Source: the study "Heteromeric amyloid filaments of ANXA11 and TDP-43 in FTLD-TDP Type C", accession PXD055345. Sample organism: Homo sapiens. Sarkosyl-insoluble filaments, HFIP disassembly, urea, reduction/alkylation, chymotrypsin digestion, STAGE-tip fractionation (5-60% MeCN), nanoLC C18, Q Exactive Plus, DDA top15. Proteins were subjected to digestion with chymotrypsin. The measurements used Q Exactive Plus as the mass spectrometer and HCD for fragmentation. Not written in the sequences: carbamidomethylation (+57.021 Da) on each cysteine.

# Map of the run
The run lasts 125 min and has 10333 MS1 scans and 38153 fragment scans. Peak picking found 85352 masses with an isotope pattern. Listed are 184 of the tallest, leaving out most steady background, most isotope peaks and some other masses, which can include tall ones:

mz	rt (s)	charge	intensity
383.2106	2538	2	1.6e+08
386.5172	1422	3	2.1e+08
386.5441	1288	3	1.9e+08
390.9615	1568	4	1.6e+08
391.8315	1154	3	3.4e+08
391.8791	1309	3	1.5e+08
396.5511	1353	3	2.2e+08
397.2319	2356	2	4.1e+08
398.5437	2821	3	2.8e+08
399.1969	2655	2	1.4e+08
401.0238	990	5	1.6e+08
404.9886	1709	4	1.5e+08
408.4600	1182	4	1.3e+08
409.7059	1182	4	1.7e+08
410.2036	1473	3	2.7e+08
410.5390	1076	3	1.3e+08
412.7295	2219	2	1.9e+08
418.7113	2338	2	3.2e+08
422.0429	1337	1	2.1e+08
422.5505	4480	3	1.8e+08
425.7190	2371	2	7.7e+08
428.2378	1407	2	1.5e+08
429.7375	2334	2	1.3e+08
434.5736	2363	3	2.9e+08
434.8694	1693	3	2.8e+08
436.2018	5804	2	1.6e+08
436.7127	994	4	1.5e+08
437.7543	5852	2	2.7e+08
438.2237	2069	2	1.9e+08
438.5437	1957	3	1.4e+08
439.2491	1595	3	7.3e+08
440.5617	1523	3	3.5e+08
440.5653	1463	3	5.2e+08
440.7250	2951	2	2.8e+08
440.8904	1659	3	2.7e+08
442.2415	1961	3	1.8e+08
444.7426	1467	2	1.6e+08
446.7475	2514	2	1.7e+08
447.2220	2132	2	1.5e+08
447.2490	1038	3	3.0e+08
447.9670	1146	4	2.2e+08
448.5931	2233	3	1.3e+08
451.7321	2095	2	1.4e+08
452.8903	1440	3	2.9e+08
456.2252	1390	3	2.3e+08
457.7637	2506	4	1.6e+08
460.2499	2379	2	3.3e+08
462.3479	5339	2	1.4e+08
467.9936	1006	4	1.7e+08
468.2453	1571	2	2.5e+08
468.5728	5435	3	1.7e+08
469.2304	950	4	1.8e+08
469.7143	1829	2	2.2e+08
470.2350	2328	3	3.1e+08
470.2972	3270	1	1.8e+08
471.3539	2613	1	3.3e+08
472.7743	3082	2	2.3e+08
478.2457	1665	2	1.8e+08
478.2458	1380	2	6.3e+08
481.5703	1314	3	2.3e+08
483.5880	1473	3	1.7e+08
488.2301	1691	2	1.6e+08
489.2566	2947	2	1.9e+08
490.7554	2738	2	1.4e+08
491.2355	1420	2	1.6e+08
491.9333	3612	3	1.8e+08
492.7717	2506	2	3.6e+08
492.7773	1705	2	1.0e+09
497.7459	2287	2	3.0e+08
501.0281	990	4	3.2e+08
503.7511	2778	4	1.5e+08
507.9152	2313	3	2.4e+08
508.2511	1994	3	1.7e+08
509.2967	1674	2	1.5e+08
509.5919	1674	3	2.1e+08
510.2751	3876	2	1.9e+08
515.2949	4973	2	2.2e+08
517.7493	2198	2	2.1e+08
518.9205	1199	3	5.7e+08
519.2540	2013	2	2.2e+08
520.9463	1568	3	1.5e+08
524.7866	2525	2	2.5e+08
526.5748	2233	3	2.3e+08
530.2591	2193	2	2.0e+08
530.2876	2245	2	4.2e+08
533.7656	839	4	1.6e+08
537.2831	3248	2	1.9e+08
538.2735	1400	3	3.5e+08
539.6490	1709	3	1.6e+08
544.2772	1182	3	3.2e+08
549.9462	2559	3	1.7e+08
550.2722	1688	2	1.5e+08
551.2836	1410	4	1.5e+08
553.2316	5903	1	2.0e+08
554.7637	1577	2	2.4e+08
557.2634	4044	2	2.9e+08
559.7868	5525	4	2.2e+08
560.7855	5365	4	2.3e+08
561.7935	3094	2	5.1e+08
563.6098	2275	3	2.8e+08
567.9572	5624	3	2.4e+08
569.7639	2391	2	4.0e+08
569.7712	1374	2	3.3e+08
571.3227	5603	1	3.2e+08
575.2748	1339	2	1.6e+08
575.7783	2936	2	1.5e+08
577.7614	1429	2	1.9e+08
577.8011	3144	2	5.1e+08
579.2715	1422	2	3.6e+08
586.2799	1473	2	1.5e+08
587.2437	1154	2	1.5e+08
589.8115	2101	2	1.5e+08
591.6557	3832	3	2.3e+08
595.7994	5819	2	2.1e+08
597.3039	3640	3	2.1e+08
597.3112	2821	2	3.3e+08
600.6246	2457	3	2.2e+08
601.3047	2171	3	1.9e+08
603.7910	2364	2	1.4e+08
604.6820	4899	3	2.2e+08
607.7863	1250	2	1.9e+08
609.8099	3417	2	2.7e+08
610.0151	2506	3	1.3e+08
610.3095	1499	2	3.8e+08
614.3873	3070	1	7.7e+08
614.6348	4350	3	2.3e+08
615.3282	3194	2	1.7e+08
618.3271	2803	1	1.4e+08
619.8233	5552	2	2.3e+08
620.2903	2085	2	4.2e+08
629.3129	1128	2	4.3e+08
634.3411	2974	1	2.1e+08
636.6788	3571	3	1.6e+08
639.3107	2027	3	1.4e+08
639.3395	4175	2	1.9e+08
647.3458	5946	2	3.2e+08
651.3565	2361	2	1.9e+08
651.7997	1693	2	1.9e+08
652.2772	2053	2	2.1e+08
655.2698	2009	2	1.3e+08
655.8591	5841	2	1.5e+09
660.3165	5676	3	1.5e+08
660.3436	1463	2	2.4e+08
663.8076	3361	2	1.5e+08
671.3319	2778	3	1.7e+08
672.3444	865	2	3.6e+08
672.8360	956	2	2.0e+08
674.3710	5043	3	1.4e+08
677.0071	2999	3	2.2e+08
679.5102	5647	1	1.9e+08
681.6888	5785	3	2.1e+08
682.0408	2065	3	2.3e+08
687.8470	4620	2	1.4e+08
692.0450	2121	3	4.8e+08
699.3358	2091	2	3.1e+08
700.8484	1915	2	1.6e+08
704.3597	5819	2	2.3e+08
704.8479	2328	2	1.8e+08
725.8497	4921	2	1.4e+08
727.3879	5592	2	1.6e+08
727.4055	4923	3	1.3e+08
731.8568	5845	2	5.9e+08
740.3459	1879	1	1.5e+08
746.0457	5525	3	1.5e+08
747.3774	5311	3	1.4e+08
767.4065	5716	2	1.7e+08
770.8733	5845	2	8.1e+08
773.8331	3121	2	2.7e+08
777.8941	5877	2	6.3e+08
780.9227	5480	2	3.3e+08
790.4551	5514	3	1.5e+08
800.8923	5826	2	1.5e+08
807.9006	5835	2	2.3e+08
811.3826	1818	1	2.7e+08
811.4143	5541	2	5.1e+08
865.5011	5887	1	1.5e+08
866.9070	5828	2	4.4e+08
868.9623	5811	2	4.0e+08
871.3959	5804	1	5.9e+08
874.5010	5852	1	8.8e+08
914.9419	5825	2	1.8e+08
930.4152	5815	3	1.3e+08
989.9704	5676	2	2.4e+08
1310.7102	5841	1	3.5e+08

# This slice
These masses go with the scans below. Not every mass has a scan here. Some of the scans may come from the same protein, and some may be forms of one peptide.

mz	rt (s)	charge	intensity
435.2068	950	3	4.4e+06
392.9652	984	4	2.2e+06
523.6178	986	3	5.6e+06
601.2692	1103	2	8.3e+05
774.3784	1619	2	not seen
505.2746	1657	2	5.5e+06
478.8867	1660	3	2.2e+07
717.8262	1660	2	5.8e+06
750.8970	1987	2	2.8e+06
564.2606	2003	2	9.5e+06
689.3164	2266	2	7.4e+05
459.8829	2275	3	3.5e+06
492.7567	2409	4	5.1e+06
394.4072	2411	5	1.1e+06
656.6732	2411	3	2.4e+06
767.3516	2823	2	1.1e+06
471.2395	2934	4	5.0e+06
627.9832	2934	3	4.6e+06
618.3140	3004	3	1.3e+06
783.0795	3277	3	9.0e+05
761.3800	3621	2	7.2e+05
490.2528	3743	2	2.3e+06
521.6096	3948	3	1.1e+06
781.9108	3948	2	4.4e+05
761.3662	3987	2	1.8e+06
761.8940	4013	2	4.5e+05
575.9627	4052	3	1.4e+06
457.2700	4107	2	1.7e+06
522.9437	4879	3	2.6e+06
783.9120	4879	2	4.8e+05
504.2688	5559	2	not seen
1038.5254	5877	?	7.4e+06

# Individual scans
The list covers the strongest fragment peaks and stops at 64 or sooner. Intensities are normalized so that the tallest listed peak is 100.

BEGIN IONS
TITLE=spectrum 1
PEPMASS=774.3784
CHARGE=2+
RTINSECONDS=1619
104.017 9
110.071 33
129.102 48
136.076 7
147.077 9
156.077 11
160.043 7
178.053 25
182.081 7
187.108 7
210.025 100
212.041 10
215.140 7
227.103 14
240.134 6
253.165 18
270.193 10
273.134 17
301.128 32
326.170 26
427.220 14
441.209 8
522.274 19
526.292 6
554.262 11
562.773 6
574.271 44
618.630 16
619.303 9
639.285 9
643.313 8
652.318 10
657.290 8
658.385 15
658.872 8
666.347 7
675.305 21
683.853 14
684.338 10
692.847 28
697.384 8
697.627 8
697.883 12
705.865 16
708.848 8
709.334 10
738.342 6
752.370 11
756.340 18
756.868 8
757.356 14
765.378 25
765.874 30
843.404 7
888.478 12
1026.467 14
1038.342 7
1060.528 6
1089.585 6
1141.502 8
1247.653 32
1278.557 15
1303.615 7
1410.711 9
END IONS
Hits:
* IRHDESTRELEY (confidence 95%)
Source protein: Serine/threonine-protein kinase TAO3 (TAOK3, Q9H2K8)
Annotation:
110.071 imm H
136.076 imm Y
182.081 y1
253.165 b2-NH3
270.193 b2
522.274 b4
554.262 b9-NH3++
562.773 b9++
709.334 y11-NH3++
738.342 b6
765.378 precursor-H2O++
765.874 precursor-NH3++
1026.467 y8
1141.502 y9
1278.557 y10

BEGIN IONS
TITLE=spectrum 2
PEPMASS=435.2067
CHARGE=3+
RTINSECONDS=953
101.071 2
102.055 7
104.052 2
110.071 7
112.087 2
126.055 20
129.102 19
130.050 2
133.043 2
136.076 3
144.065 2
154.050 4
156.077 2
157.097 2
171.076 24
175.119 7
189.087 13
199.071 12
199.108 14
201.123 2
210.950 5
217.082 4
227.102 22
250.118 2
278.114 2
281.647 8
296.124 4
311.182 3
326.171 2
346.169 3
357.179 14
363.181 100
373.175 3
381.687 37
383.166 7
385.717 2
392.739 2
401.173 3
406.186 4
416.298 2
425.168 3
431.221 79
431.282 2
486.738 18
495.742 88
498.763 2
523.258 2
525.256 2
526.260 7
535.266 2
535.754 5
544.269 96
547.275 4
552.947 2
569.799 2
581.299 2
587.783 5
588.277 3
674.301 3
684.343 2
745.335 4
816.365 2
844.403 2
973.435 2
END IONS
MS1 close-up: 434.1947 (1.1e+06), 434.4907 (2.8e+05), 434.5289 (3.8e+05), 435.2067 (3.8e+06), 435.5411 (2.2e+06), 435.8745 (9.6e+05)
Hits:
* ESPEVAERACR (confidence 99%)
Source protein: Heterogeneous nuclear ribonucleoprotein M (HNRNPM, P52272)
Annotation:
102.055 a1
112.087 imm R-NH3
133.043 imm C(cam)
175.119 y1
189.087 a2
199.071 b2-H2O
199.108 internal PE-CO
217.082 b2
227.102 internal PE
281.647 y4++
296.124 b3-H2O
326.171 internal PEV
346.169 y5++
363.181 y9+++
373.175 y6-NH3++
381.687 y6++
406.186 y3
425.168 b4-H2O
431.221 y7++
486.738 y8-H2O++
495.742 y8++
535.266 y9-H2O++
535.754 y9-NH3++
544.269 y9++
587.783 y10++
674.301 y5-NH3
745.335 y6-NH3
844.403 y7-NH3

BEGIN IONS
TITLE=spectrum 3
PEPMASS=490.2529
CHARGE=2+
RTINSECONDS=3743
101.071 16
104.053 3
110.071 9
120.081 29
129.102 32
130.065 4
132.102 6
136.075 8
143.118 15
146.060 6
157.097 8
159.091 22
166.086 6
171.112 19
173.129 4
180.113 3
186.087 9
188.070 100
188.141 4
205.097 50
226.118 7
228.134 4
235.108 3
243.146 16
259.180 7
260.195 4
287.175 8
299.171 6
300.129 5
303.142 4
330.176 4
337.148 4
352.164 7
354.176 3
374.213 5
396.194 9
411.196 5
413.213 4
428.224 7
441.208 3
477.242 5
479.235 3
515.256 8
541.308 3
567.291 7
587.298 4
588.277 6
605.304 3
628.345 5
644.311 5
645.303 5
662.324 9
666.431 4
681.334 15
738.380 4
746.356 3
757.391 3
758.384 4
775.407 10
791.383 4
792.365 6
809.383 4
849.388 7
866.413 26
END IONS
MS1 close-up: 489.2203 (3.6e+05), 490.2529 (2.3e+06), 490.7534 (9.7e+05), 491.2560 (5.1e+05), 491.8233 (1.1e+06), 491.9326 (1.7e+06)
Hits:
* LGQNKSFW (confidence 99%)
Source protein: Protein RUFY3 (RUFY3, Q7L099)
Annotation:
101.071 imm Q
120.081 imm F
143.118 a2
159.091 imm W
171.112 b2
186.087 internal GQ
205.097 y1
235.108 internal SF
243.146 internal NK
299.171 b3
300.129 internal GQN
330.176 internal NKS
352.164 y2
413.213 b4
428.224 internal GQNK
477.242 internal NKSF
541.308 b5
567.291 y4
628.345 b6
681.334 y5
757.391 b7-H2O
758.384 b7-NH3
775.407 b7
791.383 y6-H2O
792.365 y6-NH3
849.388 y7-NH3
866.413 y7

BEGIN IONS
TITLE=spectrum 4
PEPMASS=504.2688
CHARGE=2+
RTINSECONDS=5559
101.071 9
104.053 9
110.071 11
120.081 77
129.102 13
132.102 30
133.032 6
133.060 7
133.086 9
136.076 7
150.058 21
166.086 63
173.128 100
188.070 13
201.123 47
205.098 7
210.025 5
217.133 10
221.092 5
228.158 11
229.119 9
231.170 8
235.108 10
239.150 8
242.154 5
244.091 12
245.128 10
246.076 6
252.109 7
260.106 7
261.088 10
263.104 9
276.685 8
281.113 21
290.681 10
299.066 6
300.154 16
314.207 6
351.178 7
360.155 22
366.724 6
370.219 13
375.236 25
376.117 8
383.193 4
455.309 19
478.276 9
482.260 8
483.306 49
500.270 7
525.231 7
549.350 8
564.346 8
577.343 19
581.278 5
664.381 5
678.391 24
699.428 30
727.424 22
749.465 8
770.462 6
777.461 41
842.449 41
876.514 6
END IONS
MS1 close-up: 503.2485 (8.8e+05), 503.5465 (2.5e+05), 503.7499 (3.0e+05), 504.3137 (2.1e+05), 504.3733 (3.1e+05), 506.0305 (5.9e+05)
Hits:
* VRNLPFDF (confidence 99%)
Source protein: Heterogeneous nuclear ribonucleoprotein M (HNRNPM, P52272)
Annotation:
120.081 imm F
166.086 y1
239.150 b2-NH3
242.154 b4++
263.104 y2-H2O
281.113 y2
290.681 b5++
360.155 internal PFD
370.219 b3
455.309 a4
483.306 b4
525.231 y4
699.428 a6
727.424 b6
842.449 b7
Likely co-fragmented peptide: SLLLHNVVL, charge 2, m/z 504.31; its peaks: y1 132.102, b2 201.123, y2 231.170, b3 314.207, b5 564.346, b6 678.391, b7 777.461

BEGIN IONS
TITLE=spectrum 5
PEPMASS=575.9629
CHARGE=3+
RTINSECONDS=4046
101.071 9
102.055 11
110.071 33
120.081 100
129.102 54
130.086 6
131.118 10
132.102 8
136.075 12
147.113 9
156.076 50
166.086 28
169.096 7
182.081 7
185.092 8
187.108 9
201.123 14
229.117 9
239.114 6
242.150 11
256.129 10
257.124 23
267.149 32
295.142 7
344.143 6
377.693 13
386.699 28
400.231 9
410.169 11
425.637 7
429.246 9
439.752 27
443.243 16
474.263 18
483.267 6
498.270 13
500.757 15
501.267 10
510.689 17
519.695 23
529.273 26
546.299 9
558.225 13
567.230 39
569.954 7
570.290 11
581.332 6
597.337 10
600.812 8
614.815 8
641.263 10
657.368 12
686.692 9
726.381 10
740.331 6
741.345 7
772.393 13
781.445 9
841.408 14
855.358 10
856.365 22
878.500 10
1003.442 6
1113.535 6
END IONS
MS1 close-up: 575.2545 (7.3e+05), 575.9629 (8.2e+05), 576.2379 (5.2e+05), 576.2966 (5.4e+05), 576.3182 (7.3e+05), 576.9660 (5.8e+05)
Hits:
* RSGVEKDLDEVLQTH (confidence 99%)
Source protein: Ribosome maturation protein SBDS (SBDS, Q9Y3A5)
Annotation:
101.071 imm Q
102.055 imm E
110.071 imm H
156.076 y1
239.114 y2-H2O
257.124 y2
344.143 internal DLD
377.693 b7-H2O++
386.699 b7++
400.231 b4
443.243 b8++
498.270 y4
500.757 b9++
529.273 b5
569.954 precursor-H2O+++
570.290 precursor-NH3+++
597.337 y5
614.815 b11++
657.368 b6
726.381 y6
772.393 b7
841.408 y7

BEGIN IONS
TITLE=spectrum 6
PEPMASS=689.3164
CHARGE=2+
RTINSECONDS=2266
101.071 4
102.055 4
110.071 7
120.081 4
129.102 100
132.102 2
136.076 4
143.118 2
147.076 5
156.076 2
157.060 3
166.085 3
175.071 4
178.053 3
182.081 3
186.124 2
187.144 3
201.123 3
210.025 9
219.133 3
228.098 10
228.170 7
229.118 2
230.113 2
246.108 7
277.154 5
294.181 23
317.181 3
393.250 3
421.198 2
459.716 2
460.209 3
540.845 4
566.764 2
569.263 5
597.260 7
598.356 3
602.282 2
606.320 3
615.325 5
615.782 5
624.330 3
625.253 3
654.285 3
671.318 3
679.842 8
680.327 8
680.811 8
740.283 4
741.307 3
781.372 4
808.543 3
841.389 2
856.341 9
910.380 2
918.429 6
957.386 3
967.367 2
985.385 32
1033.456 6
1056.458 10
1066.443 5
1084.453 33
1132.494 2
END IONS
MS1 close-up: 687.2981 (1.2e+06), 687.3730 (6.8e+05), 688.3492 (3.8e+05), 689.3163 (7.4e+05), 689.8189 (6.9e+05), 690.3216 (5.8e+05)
Hits:
* SSAVDHGSDEVKF (confidence 99%)
Source protein: T-complex protein 1 subunit beta (CCT2, P78371)
Annotation:
102.055 imm E
110.071 imm H
120.081 imm F
147.076 a2
157.060 b2-H2O
166.085 y1
175.071 b2
201.123 internal EV-CO
228.098 b3-H2O
228.170 internal VK
229.118 internal EV
246.108 b3
277.154 y2-NH3
294.181 y2
393.250 y3
459.716 y8++
460.209 b5
566.764 y10++
569.263 a6
597.260 b6
602.282 y11++
654.285 b7
680.811 precursor-NH3++
741.307 b8
781.372 y7
856.341 b9
918.429 y8
957.386 a10
967.367 b10-H2O
985.385 b10
1033.456 y9
1056.458 a11
1066.443 b11-H2O
1084.453 b11

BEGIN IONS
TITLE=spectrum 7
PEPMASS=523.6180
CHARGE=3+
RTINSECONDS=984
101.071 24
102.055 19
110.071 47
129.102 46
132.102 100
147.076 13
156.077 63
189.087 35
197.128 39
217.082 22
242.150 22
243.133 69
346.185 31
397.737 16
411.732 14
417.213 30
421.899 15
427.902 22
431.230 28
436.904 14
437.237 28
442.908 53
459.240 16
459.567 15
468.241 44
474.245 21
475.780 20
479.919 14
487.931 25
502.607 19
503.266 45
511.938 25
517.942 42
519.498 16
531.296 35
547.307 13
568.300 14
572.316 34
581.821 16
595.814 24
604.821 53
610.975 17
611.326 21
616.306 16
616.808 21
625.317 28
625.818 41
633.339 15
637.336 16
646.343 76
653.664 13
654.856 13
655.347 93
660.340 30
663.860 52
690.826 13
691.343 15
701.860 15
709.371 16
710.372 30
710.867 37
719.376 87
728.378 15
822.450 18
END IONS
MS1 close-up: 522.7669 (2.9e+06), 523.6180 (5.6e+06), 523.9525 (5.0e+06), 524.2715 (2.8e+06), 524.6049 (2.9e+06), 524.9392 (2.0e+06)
Hits:
* SEARKHLKEETQL (confidence 99%)
Source protein: Protein RUFY3 (RUFY3, Q7L099)
Annotation:
101.071 imm Q
102.055 imm E
110.071 imm H
132.102 y1
189.087 a2
217.082 b2
242.150 y2-H2O
243.133 y2-NH3
346.185 b6-H2O++
411.732 b7++
475.780 b8++
517.942 precursor-NH3+++
531.296 b9-H2O++
572.316 b5
595.814 b10-H2O++
604.821 b10++
646.343 b11-H2O++
655.347 b11++
709.371 b6
710.372 b12-H2O++
710.867 b12-NH3++
719.376 b12++
822.450 b7

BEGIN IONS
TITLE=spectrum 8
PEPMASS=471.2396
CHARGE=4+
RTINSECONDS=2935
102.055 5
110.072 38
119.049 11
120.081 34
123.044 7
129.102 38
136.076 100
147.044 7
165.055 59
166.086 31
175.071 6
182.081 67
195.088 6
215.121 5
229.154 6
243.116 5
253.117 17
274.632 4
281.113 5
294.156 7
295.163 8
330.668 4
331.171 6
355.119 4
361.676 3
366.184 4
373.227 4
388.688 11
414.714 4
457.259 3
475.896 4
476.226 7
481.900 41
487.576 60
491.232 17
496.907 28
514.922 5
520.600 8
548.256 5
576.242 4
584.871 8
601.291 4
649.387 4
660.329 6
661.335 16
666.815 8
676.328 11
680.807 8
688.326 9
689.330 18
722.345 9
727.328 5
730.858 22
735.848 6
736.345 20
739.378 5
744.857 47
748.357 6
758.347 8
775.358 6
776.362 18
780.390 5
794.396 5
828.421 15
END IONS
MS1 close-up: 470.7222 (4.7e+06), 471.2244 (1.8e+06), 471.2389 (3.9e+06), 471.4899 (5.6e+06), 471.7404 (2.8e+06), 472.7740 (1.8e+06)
Hits:
* KMLKDKFNECGHVLY (confidence 90%)
Source protein: Heterogeneous nuclear ribonucleoprotein M (HNRNPM, P52272)
Annotation:
102.055 imm E
110.072 imm H
120.081 imm F
136.076 imm Y
182.081 y1
243.116 b2-NH3
294.156 internal GHV
295.163 y2
355.119 internal CGH
373.227 b3
496.907 b12+++
676.328 b11++
735.848 b12-H2O++
736.345 b12-NH3++
744.857 b12++
794.396 b13++

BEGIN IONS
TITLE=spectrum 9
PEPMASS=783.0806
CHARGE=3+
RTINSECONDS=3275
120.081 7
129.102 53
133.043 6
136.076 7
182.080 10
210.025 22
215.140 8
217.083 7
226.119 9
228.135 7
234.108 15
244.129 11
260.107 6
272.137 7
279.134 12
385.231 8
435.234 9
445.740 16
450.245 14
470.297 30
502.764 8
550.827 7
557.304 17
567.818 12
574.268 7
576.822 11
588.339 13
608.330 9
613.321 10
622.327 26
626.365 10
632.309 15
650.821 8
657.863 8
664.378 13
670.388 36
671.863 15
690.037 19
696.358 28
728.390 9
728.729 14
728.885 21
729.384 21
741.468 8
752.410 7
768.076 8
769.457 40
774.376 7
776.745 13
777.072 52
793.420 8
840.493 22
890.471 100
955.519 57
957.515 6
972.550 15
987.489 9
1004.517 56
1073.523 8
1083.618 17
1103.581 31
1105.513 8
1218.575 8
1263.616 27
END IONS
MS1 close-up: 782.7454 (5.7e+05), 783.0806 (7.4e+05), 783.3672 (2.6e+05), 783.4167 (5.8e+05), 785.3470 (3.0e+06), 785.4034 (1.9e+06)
Hits:
* RDIATIVADKCVNPETKRPY isolated at M+1 (confidence 99%)
Source protein: Ribosome maturation protein SBDS (SBDS, Q9Y3A5)
Annotation:
133.043 imm C(cam)
136.076 imm Y
182.080 y1
215.140 internal TI
244.129 internal DK
260.107 internal CV
272.137 b2
279.134 y2
385.231 b7++
435.234 y3
445.740 y7++
502.764 y8++
557.304 b5
613.321 b11-H2O++
622.327 b11++
632.309 y10++
664.378 y5
670.388 b6
671.863 b12++
696.358 y11++
728.885 b13++
729.384 b13++ isotope
769.457 b7
776.745 precursor-H2O+++
777.072 precursor-NH3+++
793.420 y6
840.493 b8
890.471 y7
955.519 b9
987.489 y8-NH3
1004.517 y8
1083.618 b10
1103.581 y9
1263.616 y10

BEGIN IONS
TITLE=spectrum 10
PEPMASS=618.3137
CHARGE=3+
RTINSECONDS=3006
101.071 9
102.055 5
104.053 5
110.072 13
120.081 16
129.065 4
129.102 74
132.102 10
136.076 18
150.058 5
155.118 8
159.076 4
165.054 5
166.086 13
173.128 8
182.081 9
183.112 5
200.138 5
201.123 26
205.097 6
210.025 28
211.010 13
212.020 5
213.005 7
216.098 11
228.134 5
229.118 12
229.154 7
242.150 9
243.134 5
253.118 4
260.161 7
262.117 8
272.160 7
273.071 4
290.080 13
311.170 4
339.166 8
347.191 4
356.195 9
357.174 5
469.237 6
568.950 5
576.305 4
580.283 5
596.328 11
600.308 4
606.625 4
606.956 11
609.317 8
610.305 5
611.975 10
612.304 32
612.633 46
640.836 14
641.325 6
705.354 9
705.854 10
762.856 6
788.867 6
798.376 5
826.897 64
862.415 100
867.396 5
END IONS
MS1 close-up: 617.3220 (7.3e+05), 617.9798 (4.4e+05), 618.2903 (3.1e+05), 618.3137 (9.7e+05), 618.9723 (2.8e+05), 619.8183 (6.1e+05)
Hits:
* KAGADEERAETARLTSF isolated at M+1 (confidence 99%)
Source protein: T-complex protein 1 subunit beta (CCT2, P78371)
Annotation:
102.055 imm E
120.081 b3-H2O++
166.086 y1
183.112 b2-NH3
200.138 b2
253.118 y2
311.170 b4-NH3
576.305 y10++
611.975 precursor-H2O+++
612.304 precursor-NH3+++
640.836 y11++
705.354 y12++
705.854 y12++ isotope
762.856 y13++
798.376 y14++
826.897 y15++
862.415 y16++

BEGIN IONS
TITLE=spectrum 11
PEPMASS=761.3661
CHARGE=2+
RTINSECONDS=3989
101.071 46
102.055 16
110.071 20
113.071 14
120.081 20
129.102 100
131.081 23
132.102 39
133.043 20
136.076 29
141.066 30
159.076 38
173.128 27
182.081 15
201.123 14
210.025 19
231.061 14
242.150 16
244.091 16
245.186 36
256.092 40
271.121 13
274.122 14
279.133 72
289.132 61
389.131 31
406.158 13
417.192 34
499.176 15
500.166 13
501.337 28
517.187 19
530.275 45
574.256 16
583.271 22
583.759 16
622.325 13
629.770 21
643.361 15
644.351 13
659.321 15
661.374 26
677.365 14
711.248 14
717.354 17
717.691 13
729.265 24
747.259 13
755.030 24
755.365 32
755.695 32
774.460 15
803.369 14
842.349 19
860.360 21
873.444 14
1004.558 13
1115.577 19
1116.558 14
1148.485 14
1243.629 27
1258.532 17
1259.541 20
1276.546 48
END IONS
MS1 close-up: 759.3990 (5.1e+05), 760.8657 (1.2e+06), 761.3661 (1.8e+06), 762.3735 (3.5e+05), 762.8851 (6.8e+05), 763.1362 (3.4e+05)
Hits:
* GTDDQTEICKQIL isolated at M+1 (confidence 99%)
Source protein: Ribosome maturation protein SBDS (SBDS, Q9Y3A5)
Annotation:
101.071 imm Q
102.055 imm E
131.081 a2
132.102 y1
133.043 imm C(cam)
141.066 b2-H2O
159.076 b2
245.186 y2
256.092 b3-H2O
389.131 b4
417.192 internal CKQ
499.176 b5-H2O
500.166 b5-NH3
501.337 y4
517.187 b5
530.275 internal ICKQ
629.770 b11-H2O++
644.351 y5-NH3
661.374 y5
729.265 b7-H2O
774.460 y6
842.349 b8-H2O
860.360 b8
1004.558 y8
1115.577 y9-NH3
1148.485 b10
1258.532 b11-H2O
1259.541 b11-H2O isotope
1276.546 b11

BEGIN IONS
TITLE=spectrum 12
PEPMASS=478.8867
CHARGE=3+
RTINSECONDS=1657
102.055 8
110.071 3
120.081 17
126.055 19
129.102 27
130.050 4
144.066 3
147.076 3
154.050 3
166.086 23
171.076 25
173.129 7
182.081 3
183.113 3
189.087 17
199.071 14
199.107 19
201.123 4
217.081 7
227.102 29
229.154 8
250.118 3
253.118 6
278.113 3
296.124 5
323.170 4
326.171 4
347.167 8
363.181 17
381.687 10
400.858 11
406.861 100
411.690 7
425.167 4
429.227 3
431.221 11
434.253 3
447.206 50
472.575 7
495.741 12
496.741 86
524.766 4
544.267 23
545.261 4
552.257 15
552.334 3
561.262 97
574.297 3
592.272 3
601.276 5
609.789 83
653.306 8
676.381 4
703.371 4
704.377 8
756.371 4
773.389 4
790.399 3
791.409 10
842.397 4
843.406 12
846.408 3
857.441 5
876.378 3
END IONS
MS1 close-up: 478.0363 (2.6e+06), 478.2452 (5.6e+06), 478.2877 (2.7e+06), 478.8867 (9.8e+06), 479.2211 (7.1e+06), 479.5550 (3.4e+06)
Relative to scan 2, the neutral mass is about 131.04 Da heavier. The peaks in common include that scan's b2. Shifted by that mass, divided by the ion's charge: scan 2's y4++ to 347.167 (y5++ here), y5++ to 411.690 (y6++ here), y6++ to 447.206 (y7++ here), y7++ to 496.741 (y8++ here), y8++ to 561.262 (y9++ here).
Hits:
* ESPEVAERACRM (confidence 99%)
Source protein: Heterogeneous nuclear ribonucleoprotein M (HNRNPM, P52272)
Annotation:
102.055 a1
189.087 a2
199.071 b2-H2O
199.107 internal PE-CO
217.081 b2
227.102 internal PE
296.124 b3-H2O
326.171 internal PEV
347.167 y5++
406.861 y10+++
411.690 y6++
425.167 b4-H2O
447.206 y7++
496.741 y8++
552.257 y9-H2O++
561.262 y9++
601.276 y10-NH3++
609.789 y10++
653.306 y11++
876.378 y7-NH3

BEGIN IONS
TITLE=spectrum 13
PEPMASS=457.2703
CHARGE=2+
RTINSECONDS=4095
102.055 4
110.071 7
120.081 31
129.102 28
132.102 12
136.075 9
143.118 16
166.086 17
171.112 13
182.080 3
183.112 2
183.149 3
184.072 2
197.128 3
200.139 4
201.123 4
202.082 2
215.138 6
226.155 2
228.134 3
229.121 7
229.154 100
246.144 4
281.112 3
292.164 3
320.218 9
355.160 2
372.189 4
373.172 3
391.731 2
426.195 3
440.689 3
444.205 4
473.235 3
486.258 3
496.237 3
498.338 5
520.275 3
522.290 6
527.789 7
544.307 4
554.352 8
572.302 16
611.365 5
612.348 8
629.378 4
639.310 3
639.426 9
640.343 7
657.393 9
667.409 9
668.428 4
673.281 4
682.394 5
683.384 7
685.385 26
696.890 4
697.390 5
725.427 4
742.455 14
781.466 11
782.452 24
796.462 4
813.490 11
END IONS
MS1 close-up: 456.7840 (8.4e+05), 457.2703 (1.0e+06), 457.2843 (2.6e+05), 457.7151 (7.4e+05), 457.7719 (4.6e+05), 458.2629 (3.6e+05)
Hits:
* KAGDTVIPL (confidence 99%)
Source protein: Alcohol dehydrogenase class-3 (ADH5, P11766)
Annotation:
132.102 y1
183.112 b2-NH3
200.139 b2
229.154 y2
355.160 b4-NH3
372.189 b4
373.172 internal GDTV
473.235 b5
544.307 a6
572.302 b6
657.393 a7
685.385 b7

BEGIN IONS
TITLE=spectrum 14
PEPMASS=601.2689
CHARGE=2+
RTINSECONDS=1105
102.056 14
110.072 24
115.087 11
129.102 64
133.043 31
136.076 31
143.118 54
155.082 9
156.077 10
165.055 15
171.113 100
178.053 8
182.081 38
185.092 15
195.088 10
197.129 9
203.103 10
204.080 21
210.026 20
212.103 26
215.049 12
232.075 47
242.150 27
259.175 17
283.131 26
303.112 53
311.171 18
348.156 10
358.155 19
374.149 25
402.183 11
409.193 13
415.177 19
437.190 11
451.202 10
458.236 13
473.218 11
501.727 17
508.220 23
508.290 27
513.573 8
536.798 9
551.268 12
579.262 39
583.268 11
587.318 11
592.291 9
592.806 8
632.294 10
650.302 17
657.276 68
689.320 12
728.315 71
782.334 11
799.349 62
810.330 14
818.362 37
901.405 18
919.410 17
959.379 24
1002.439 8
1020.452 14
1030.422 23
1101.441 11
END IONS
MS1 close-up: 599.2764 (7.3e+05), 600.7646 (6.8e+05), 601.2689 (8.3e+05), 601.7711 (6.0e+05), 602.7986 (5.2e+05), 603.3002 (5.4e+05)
Hits:
* RSVDSSGETTY (confidence 99%)
Source protein: Phosphatidylinositol 4-phosphate 5-kinase type-1 alpha (PIP5K1A, Q99755)
Annotation:
102.056 imm E
136.076 imm Y
182.081 y1
283.131 y2
451.202 b9-H2O++
458.236 b4
501.727 b10-H2O++
632.294 b6
657.276 y6
689.320 b7
818.362 b8
901.405 b9-H2O
919.410 b9
1002.439 b10-H2O
1020.452 b10

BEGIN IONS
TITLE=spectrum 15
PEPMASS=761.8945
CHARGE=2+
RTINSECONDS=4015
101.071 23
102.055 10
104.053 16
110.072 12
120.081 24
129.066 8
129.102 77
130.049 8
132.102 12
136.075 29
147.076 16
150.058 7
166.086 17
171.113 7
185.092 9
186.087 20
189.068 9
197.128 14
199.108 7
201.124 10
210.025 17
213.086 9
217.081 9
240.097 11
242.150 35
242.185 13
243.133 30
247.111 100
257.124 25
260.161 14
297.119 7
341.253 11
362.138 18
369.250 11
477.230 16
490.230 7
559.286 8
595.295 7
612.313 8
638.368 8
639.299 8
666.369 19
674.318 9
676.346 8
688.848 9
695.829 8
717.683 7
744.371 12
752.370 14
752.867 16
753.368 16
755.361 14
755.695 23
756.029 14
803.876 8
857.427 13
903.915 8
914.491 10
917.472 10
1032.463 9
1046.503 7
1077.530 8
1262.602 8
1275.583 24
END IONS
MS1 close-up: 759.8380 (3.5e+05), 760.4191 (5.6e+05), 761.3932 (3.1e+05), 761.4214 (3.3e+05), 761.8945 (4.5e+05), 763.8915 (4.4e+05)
Hits:
* IKVIESEDYGQQL isolated at M+1 (confidence 95%)
Source protein: Ribosome maturation protein SBDS (SBDS, Q9Y3A5)
Annotation:
101.071 imm Q
102.055 imm E
132.102 y1
136.075 imm Y
242.150 y2-H2O
242.185 b2
243.133 y2-NH3
260.161 y2
341.253 b3
752.867 precursor-NH3++
753.368 precursor-NH3++ isotope
914.491 b8
1077.530 b9
1262.602 b11

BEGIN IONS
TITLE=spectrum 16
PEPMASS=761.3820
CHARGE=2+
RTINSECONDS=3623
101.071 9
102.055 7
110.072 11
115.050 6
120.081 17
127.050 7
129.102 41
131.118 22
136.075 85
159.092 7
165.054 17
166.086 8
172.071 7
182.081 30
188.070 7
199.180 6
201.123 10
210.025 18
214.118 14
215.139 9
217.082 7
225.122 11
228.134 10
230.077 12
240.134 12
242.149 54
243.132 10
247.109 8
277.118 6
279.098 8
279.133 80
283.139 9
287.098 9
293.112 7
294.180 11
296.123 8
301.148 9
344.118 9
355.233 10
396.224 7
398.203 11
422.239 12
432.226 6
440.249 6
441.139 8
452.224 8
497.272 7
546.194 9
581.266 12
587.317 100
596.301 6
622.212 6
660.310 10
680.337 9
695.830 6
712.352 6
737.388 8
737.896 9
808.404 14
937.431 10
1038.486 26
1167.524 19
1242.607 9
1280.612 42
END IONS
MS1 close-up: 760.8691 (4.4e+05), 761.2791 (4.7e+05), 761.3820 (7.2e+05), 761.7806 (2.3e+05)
Hits:
* LQLETEQVERNY (confidence 99%)
Source protein: Sin3 histone deacetylase corepressor complex component SDS3 (SUDS3, Q9H7L9)
Annotation:
101.071 imm Q
102.055 imm E
136.075 imm Y
182.081 y1
225.122 b2-NH3
242.149 b2
279.098 y2-NH3
296.123 y2
355.233 b3
452.224 y3
581.266 y4
680.337 y5
695.830 y11-H2O++
937.431 y7
1038.486 y8
1167.524 y9
1280.612 y10

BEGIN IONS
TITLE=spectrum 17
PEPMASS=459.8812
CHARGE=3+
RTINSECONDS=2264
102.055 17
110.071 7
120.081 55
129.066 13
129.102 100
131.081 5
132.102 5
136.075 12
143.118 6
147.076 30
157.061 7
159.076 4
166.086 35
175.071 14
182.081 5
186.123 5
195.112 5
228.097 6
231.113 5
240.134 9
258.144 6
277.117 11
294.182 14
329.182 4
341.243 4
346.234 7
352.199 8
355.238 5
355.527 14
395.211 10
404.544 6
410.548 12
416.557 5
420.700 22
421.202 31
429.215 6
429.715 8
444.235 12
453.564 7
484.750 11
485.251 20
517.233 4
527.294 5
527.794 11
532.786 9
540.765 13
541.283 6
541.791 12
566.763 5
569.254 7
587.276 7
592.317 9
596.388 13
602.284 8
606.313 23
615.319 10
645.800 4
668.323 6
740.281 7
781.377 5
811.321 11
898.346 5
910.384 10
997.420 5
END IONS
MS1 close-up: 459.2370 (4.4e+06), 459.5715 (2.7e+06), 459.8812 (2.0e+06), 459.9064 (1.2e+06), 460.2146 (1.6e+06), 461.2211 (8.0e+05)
The same neutral mass as scan 6, in a different charge state and at about the same time. Shared peaks include that scan's b2, y1, y2, y7, y10++ and y11++.
Hits:
* SSAVDHGSDEVKF (confidence 99%)
Source protein: T-complex protein 1 subunit beta (CCT2, P78371)
Annotation:
102.055 imm E
110.071 imm H
120.081 imm F
147.076 a2
157.061 b2-H2O
166.086 y1
175.071 b2
228.097 b3-H2O
240.134 internal SAV-H2O
258.144 internal SAV
294.182 y2
517.233 y9++
566.763 y10++
602.284 y11++
645.800 y12++
781.377 y7

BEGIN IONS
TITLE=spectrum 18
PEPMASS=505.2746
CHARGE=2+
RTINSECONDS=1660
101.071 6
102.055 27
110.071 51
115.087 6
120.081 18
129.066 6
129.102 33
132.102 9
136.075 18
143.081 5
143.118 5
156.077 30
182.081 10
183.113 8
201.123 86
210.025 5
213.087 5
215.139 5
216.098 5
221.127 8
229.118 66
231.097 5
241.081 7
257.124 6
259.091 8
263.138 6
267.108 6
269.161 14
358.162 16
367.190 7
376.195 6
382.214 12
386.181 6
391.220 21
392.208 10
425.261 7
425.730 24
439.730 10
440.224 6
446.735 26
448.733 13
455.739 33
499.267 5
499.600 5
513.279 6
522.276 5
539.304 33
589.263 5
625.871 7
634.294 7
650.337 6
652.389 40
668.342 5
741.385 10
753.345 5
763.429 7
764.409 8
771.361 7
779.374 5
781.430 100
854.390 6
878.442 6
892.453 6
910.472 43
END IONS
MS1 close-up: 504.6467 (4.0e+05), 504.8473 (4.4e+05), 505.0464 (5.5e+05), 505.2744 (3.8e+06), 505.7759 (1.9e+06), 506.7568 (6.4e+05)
Hits:
* VEELNRHL (confidence 99%)
Source protein: Protein RUFY3 (RUFY3, Q7L099) (or a close relative)
Annotation:
102.055 imm E
110.071 imm H
132.102 y1
201.123 a2
229.118 b2
231.097 internal EE-CO
241.081 internal EE-H2O
259.091 internal EE
269.161 y2
358.162 b3
382.214 y6-H2O++
391.220 y6++
425.261 y3
439.730 b7++
446.735 y7-H2O++
455.739 y7++
513.279 internal ELNR
522.276 y4-NH3
539.304 y4
652.389 y5
741.385 b6
764.409 y6-NH3
781.430 y6
878.442 b7
910.472 y7

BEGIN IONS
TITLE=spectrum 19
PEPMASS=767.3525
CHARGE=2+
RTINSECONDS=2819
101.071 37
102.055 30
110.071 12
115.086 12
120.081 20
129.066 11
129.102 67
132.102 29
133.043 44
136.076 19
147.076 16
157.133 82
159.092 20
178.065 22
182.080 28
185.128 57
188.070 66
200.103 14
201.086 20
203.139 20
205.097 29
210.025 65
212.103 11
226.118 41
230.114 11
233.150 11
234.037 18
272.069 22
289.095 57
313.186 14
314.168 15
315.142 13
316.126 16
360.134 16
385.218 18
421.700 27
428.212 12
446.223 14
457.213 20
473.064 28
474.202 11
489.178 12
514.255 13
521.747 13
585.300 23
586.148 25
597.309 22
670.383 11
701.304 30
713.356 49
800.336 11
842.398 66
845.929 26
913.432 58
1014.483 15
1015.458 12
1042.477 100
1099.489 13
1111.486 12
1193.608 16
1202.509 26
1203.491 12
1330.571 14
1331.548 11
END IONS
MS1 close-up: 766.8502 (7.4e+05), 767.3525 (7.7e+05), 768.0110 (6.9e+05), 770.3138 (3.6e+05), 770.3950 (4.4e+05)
Hits:
* RLDEAQEAECQAL isolated at M+1 (confidence 99%)
Source protein: Serine/threonine-protein kinase TAO3 (TAOK3, Q9H2K8)
Annotation:
101.071 imm Q
102.055 imm E
132.102 y1
133.043 imm C(cam)
185.128 y2-H2O
203.139 y2
313.186 y3-H2O
314.168 y3-NH3
360.134 internal CQA
385.218 b3
421.700 b7++
474.202 y4-NH3
489.178 internal AECQ
514.255 b4
521.747 b9++
585.300 b5
701.304 b12++
713.356 b6
842.398 b7
913.432 b8
1014.483 a9
1042.477 b9
1202.509 b10
1330.571 b11

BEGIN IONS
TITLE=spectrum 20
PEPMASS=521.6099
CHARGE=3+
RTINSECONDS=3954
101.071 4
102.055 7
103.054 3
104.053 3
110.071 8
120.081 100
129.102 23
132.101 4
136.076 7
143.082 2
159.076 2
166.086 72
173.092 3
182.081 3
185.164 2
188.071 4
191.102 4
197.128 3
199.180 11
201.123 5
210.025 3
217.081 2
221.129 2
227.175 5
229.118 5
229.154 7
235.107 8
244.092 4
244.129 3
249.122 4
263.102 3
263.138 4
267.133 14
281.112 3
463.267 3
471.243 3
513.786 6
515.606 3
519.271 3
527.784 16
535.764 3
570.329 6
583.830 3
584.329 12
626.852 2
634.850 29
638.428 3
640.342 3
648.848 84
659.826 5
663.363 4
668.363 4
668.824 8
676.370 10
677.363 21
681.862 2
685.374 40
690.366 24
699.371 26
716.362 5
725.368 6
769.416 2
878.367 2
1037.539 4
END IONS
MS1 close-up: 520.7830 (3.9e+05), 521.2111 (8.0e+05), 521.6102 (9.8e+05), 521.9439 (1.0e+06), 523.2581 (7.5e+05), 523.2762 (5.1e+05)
Hits:
* LLERQEREIETF (confidence 99%)
Source protein: Serine/threonine-protein kinase TAO3 (TAOK3, Q9H2K8)
Annotation:
101.071 imm Q
102.055 imm E
120.081 imm F
166.086 y1
199.180 a2
227.175 b2
249.122 y2-H2O
267.133 y2
463.267 b7++
515.606 precursor-H2O+++
519.271 b8-NH3++
527.784 b8++
584.329 b9++
648.848 b10++
659.826 y10-H2O++
668.824 y10++
690.366 b11-H2O++
699.371 b11++
716.362 y11-H2O++
725.368 y11++
769.416 b6
1037.539 b8-NH3

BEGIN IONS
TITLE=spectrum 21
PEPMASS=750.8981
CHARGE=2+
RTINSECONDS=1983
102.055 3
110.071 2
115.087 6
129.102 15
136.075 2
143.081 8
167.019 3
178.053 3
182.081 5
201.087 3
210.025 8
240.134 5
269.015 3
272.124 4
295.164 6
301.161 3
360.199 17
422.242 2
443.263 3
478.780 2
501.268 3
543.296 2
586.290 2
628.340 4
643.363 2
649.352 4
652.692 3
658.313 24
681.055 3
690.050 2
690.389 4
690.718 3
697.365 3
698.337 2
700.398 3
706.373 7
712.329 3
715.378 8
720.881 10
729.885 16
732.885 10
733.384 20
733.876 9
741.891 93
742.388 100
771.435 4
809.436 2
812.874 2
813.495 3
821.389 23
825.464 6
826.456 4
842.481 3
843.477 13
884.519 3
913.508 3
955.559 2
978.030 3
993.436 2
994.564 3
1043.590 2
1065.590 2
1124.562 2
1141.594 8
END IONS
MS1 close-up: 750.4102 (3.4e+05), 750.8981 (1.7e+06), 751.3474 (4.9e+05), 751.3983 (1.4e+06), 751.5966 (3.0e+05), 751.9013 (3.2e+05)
Hits:
* SGREIDVRIDRNA (confidence 75%)
* SGREIDVRLDRNA (confidence 25%)
I/L variants: identical fragment masses.
Source protein: Heterogeneous nuclear ribonucleoprotein M (HNRNPM, P52272) (or a close relative)
Annotation, taking the likeliest candidate:
102.055 imm E
301.161 b3
360.199 y3
422.242 y7++
649.352 b11++
658.313 b6
697.365 b12-H2O++
706.373 b12++
741.891 precursor-H2O++
742.388 precursor-NH3++
825.464 y7-H2O
826.456 y7-NH3
843.477 y7
1124.562 b10-NH3
1141.594 b10

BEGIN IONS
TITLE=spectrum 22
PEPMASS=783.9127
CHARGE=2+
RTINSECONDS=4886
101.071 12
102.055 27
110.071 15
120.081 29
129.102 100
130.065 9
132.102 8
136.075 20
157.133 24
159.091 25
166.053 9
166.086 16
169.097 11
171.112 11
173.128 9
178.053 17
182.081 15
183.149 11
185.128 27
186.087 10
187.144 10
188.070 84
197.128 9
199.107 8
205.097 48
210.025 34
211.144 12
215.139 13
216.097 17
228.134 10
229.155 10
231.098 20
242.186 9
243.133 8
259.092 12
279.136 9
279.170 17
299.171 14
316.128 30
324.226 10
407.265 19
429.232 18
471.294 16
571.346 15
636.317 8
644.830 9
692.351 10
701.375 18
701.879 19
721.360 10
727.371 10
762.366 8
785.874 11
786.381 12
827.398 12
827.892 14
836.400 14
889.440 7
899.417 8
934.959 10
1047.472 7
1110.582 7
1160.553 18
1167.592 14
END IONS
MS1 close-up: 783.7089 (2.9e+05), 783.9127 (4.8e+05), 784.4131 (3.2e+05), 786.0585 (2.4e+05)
Hits:
* IANTGMDTDKIKIF (confidence 99%)
Source protein: T-complex protein 1 subunit beta (CCT2, P78371)
Annotation:
120.081 imm F
157.133 a2
166.086 y1
185.128 b2
279.170 y2
299.171 b3
407.265 y3
636.317 b12-NH3++
644.830 b12++
701.375 b13++
701.879 b13++ isotope
727.371 y13++
1047.472 b10
1110.582 y9
1160.553 b11

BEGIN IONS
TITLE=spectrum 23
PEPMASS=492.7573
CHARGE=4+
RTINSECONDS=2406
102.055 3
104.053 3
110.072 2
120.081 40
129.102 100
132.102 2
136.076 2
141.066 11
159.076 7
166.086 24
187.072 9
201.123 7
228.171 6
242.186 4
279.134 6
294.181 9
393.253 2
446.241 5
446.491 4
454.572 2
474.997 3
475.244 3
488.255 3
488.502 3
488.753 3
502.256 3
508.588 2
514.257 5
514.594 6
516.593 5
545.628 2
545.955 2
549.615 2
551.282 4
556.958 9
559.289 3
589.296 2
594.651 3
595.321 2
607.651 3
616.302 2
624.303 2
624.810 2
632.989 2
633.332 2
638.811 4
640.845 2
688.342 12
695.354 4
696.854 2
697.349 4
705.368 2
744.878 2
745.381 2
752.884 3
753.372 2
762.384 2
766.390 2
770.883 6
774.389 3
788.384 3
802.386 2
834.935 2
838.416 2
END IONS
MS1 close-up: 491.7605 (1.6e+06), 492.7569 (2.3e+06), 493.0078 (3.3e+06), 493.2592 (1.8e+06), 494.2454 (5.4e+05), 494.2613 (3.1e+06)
Hits:
* ADIKMENGKSKGCGVVKF (confidence 99%)
Source protein: Heterogeneous nuclear ribonucleoprotein M (HNRNPM, P52272)
Annotation:
102.055 imm E
104.053 imm M
120.081 imm F
159.076 a2
166.086 y1
187.072 b2
228.171 internal VK
242.186 internal IK
294.181 y2
393.253 y3
446.241 y16++++
446.491 y16++++ isotope
474.997 y17++++
475.244 y17++++ isotope
488.255 precursor-H2O++++
488.502 precursor-NH3++++
488.753 precursor-NH3++++ isotope
514.257 y14+++
514.594 y14+++ isotope
556.958 y15+++
559.289 b5
594.651 y16+++
632.989 y17+++
640.845 y12++
688.342 b6
696.854 y13-NH3++
705.368 y13++
762.384 y14-NH3++
766.390 y7
770.883 y14++
788.384 b15++
802.386 b7
834.935 y15++

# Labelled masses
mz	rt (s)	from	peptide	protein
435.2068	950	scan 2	ESPEVAERACR	HNRNPM
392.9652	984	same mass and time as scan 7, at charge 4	SEARKHLKEETQL	RUFY3
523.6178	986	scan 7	SEARKHLKEETQL	RUFY3
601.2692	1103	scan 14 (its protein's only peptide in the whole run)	RSVDSSGETTY	PIP5K1A (rests on one peptide)
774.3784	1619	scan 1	IRHDESTRELEY	TAOK3
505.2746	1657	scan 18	VEELNRHL	RUFY3 (or a close relative)
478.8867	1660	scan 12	ESPEVAERACRM	HNRNPM
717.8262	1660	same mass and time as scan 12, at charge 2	ESPEVAERACRM	HNRNPM
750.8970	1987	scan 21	SGREIDVRIDRNA (I or L uncertain)	HNRNPM (or a close relative)
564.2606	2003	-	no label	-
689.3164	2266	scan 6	SSAVDHGSDEVKF	CCT2
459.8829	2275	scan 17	SSAVDHGSDEVKF	CCT2
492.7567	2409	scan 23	ADIKMENGKSKGCGVVKF	HNRNPM
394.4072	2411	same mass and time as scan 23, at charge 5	ADIKMENGKSKGCGVVKF	HNRNPM
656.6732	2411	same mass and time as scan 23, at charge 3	ADIKMENGKSKGCGVVKF	HNRNPM
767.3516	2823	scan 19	RLDEAQEAECQAL isolated at M+1	TAOK3
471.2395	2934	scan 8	KMLKDKFNECGHVLY	HNRNPM
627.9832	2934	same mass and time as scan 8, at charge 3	KMLKDKFNECGHVLY	HNRNPM
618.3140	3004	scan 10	KAGADEERAETARLTSF isolated at M+1	CCT2
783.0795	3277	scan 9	RDIATIVADKCVNPETKRPY isolated at M+1	SBDS
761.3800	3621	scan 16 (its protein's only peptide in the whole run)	LQLETEQVERNY	SUDS3 (rests on one peptide)
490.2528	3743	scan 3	LGQNKSFW	RUFY3
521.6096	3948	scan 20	LLERQEREIETF	TAOK3
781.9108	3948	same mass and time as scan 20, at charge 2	LLERQEREIETF	TAOK3
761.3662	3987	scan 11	GTDDQTEICKQIL isolated at M+1	SBDS
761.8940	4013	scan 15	IKVIESEDYGQQL isolated at M+1	SBDS
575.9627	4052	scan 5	RSGVEKDLDEVLQTH	SBDS
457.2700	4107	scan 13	KAGDTVIPL	ADH5
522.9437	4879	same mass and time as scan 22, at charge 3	IANTGMDTDKIKIF	CCT2
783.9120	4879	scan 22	IANTGMDTDKIKIF	CCT2
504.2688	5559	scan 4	VRNLPFDF	HNRNPM
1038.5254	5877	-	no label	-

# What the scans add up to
- Scans 1, 19 and 20: 3 peptides of Serine/threonine-protein kinase TAO3 (TAOK3, Q9H2K8). These scans cover residues 650-661, 786-798 and 864-875 of its 898 residues.
- Scans 2, 4, 8, 12, 21 and 23: 6 peptides of Heterogeneous nuclear ribonucleoprotein M (HNRNPM, P52272). These scans cover residues 657-664, 667-711 and 718-730 of its 730 residues. 1 of the peptides could also come from a close relative.
- Scans 3, 7 and 18: 3 peptides of Protein RUFY3 (RUFY3, Q7L099). These scans cover residues 123-130, 267-274 and 343-355 of its 469 residues. 1 of the peptides could also come from a close relative.
- Scans 5, 9, 11 and 15: 4 peptides of Ribosome maturation protein SBDS (SBDS, Q9Y3A5). These scans cover residues 40-54, 76-88, 109-128 and 194-206 of its 250 residues.
- Scans 6, 10, 17 and 22: 3 peptides of T-complex protein 1 subunit beta (CCT2, P78371). These scans cover residues 13-29, 143-155 and 239-252 of its 535 residues.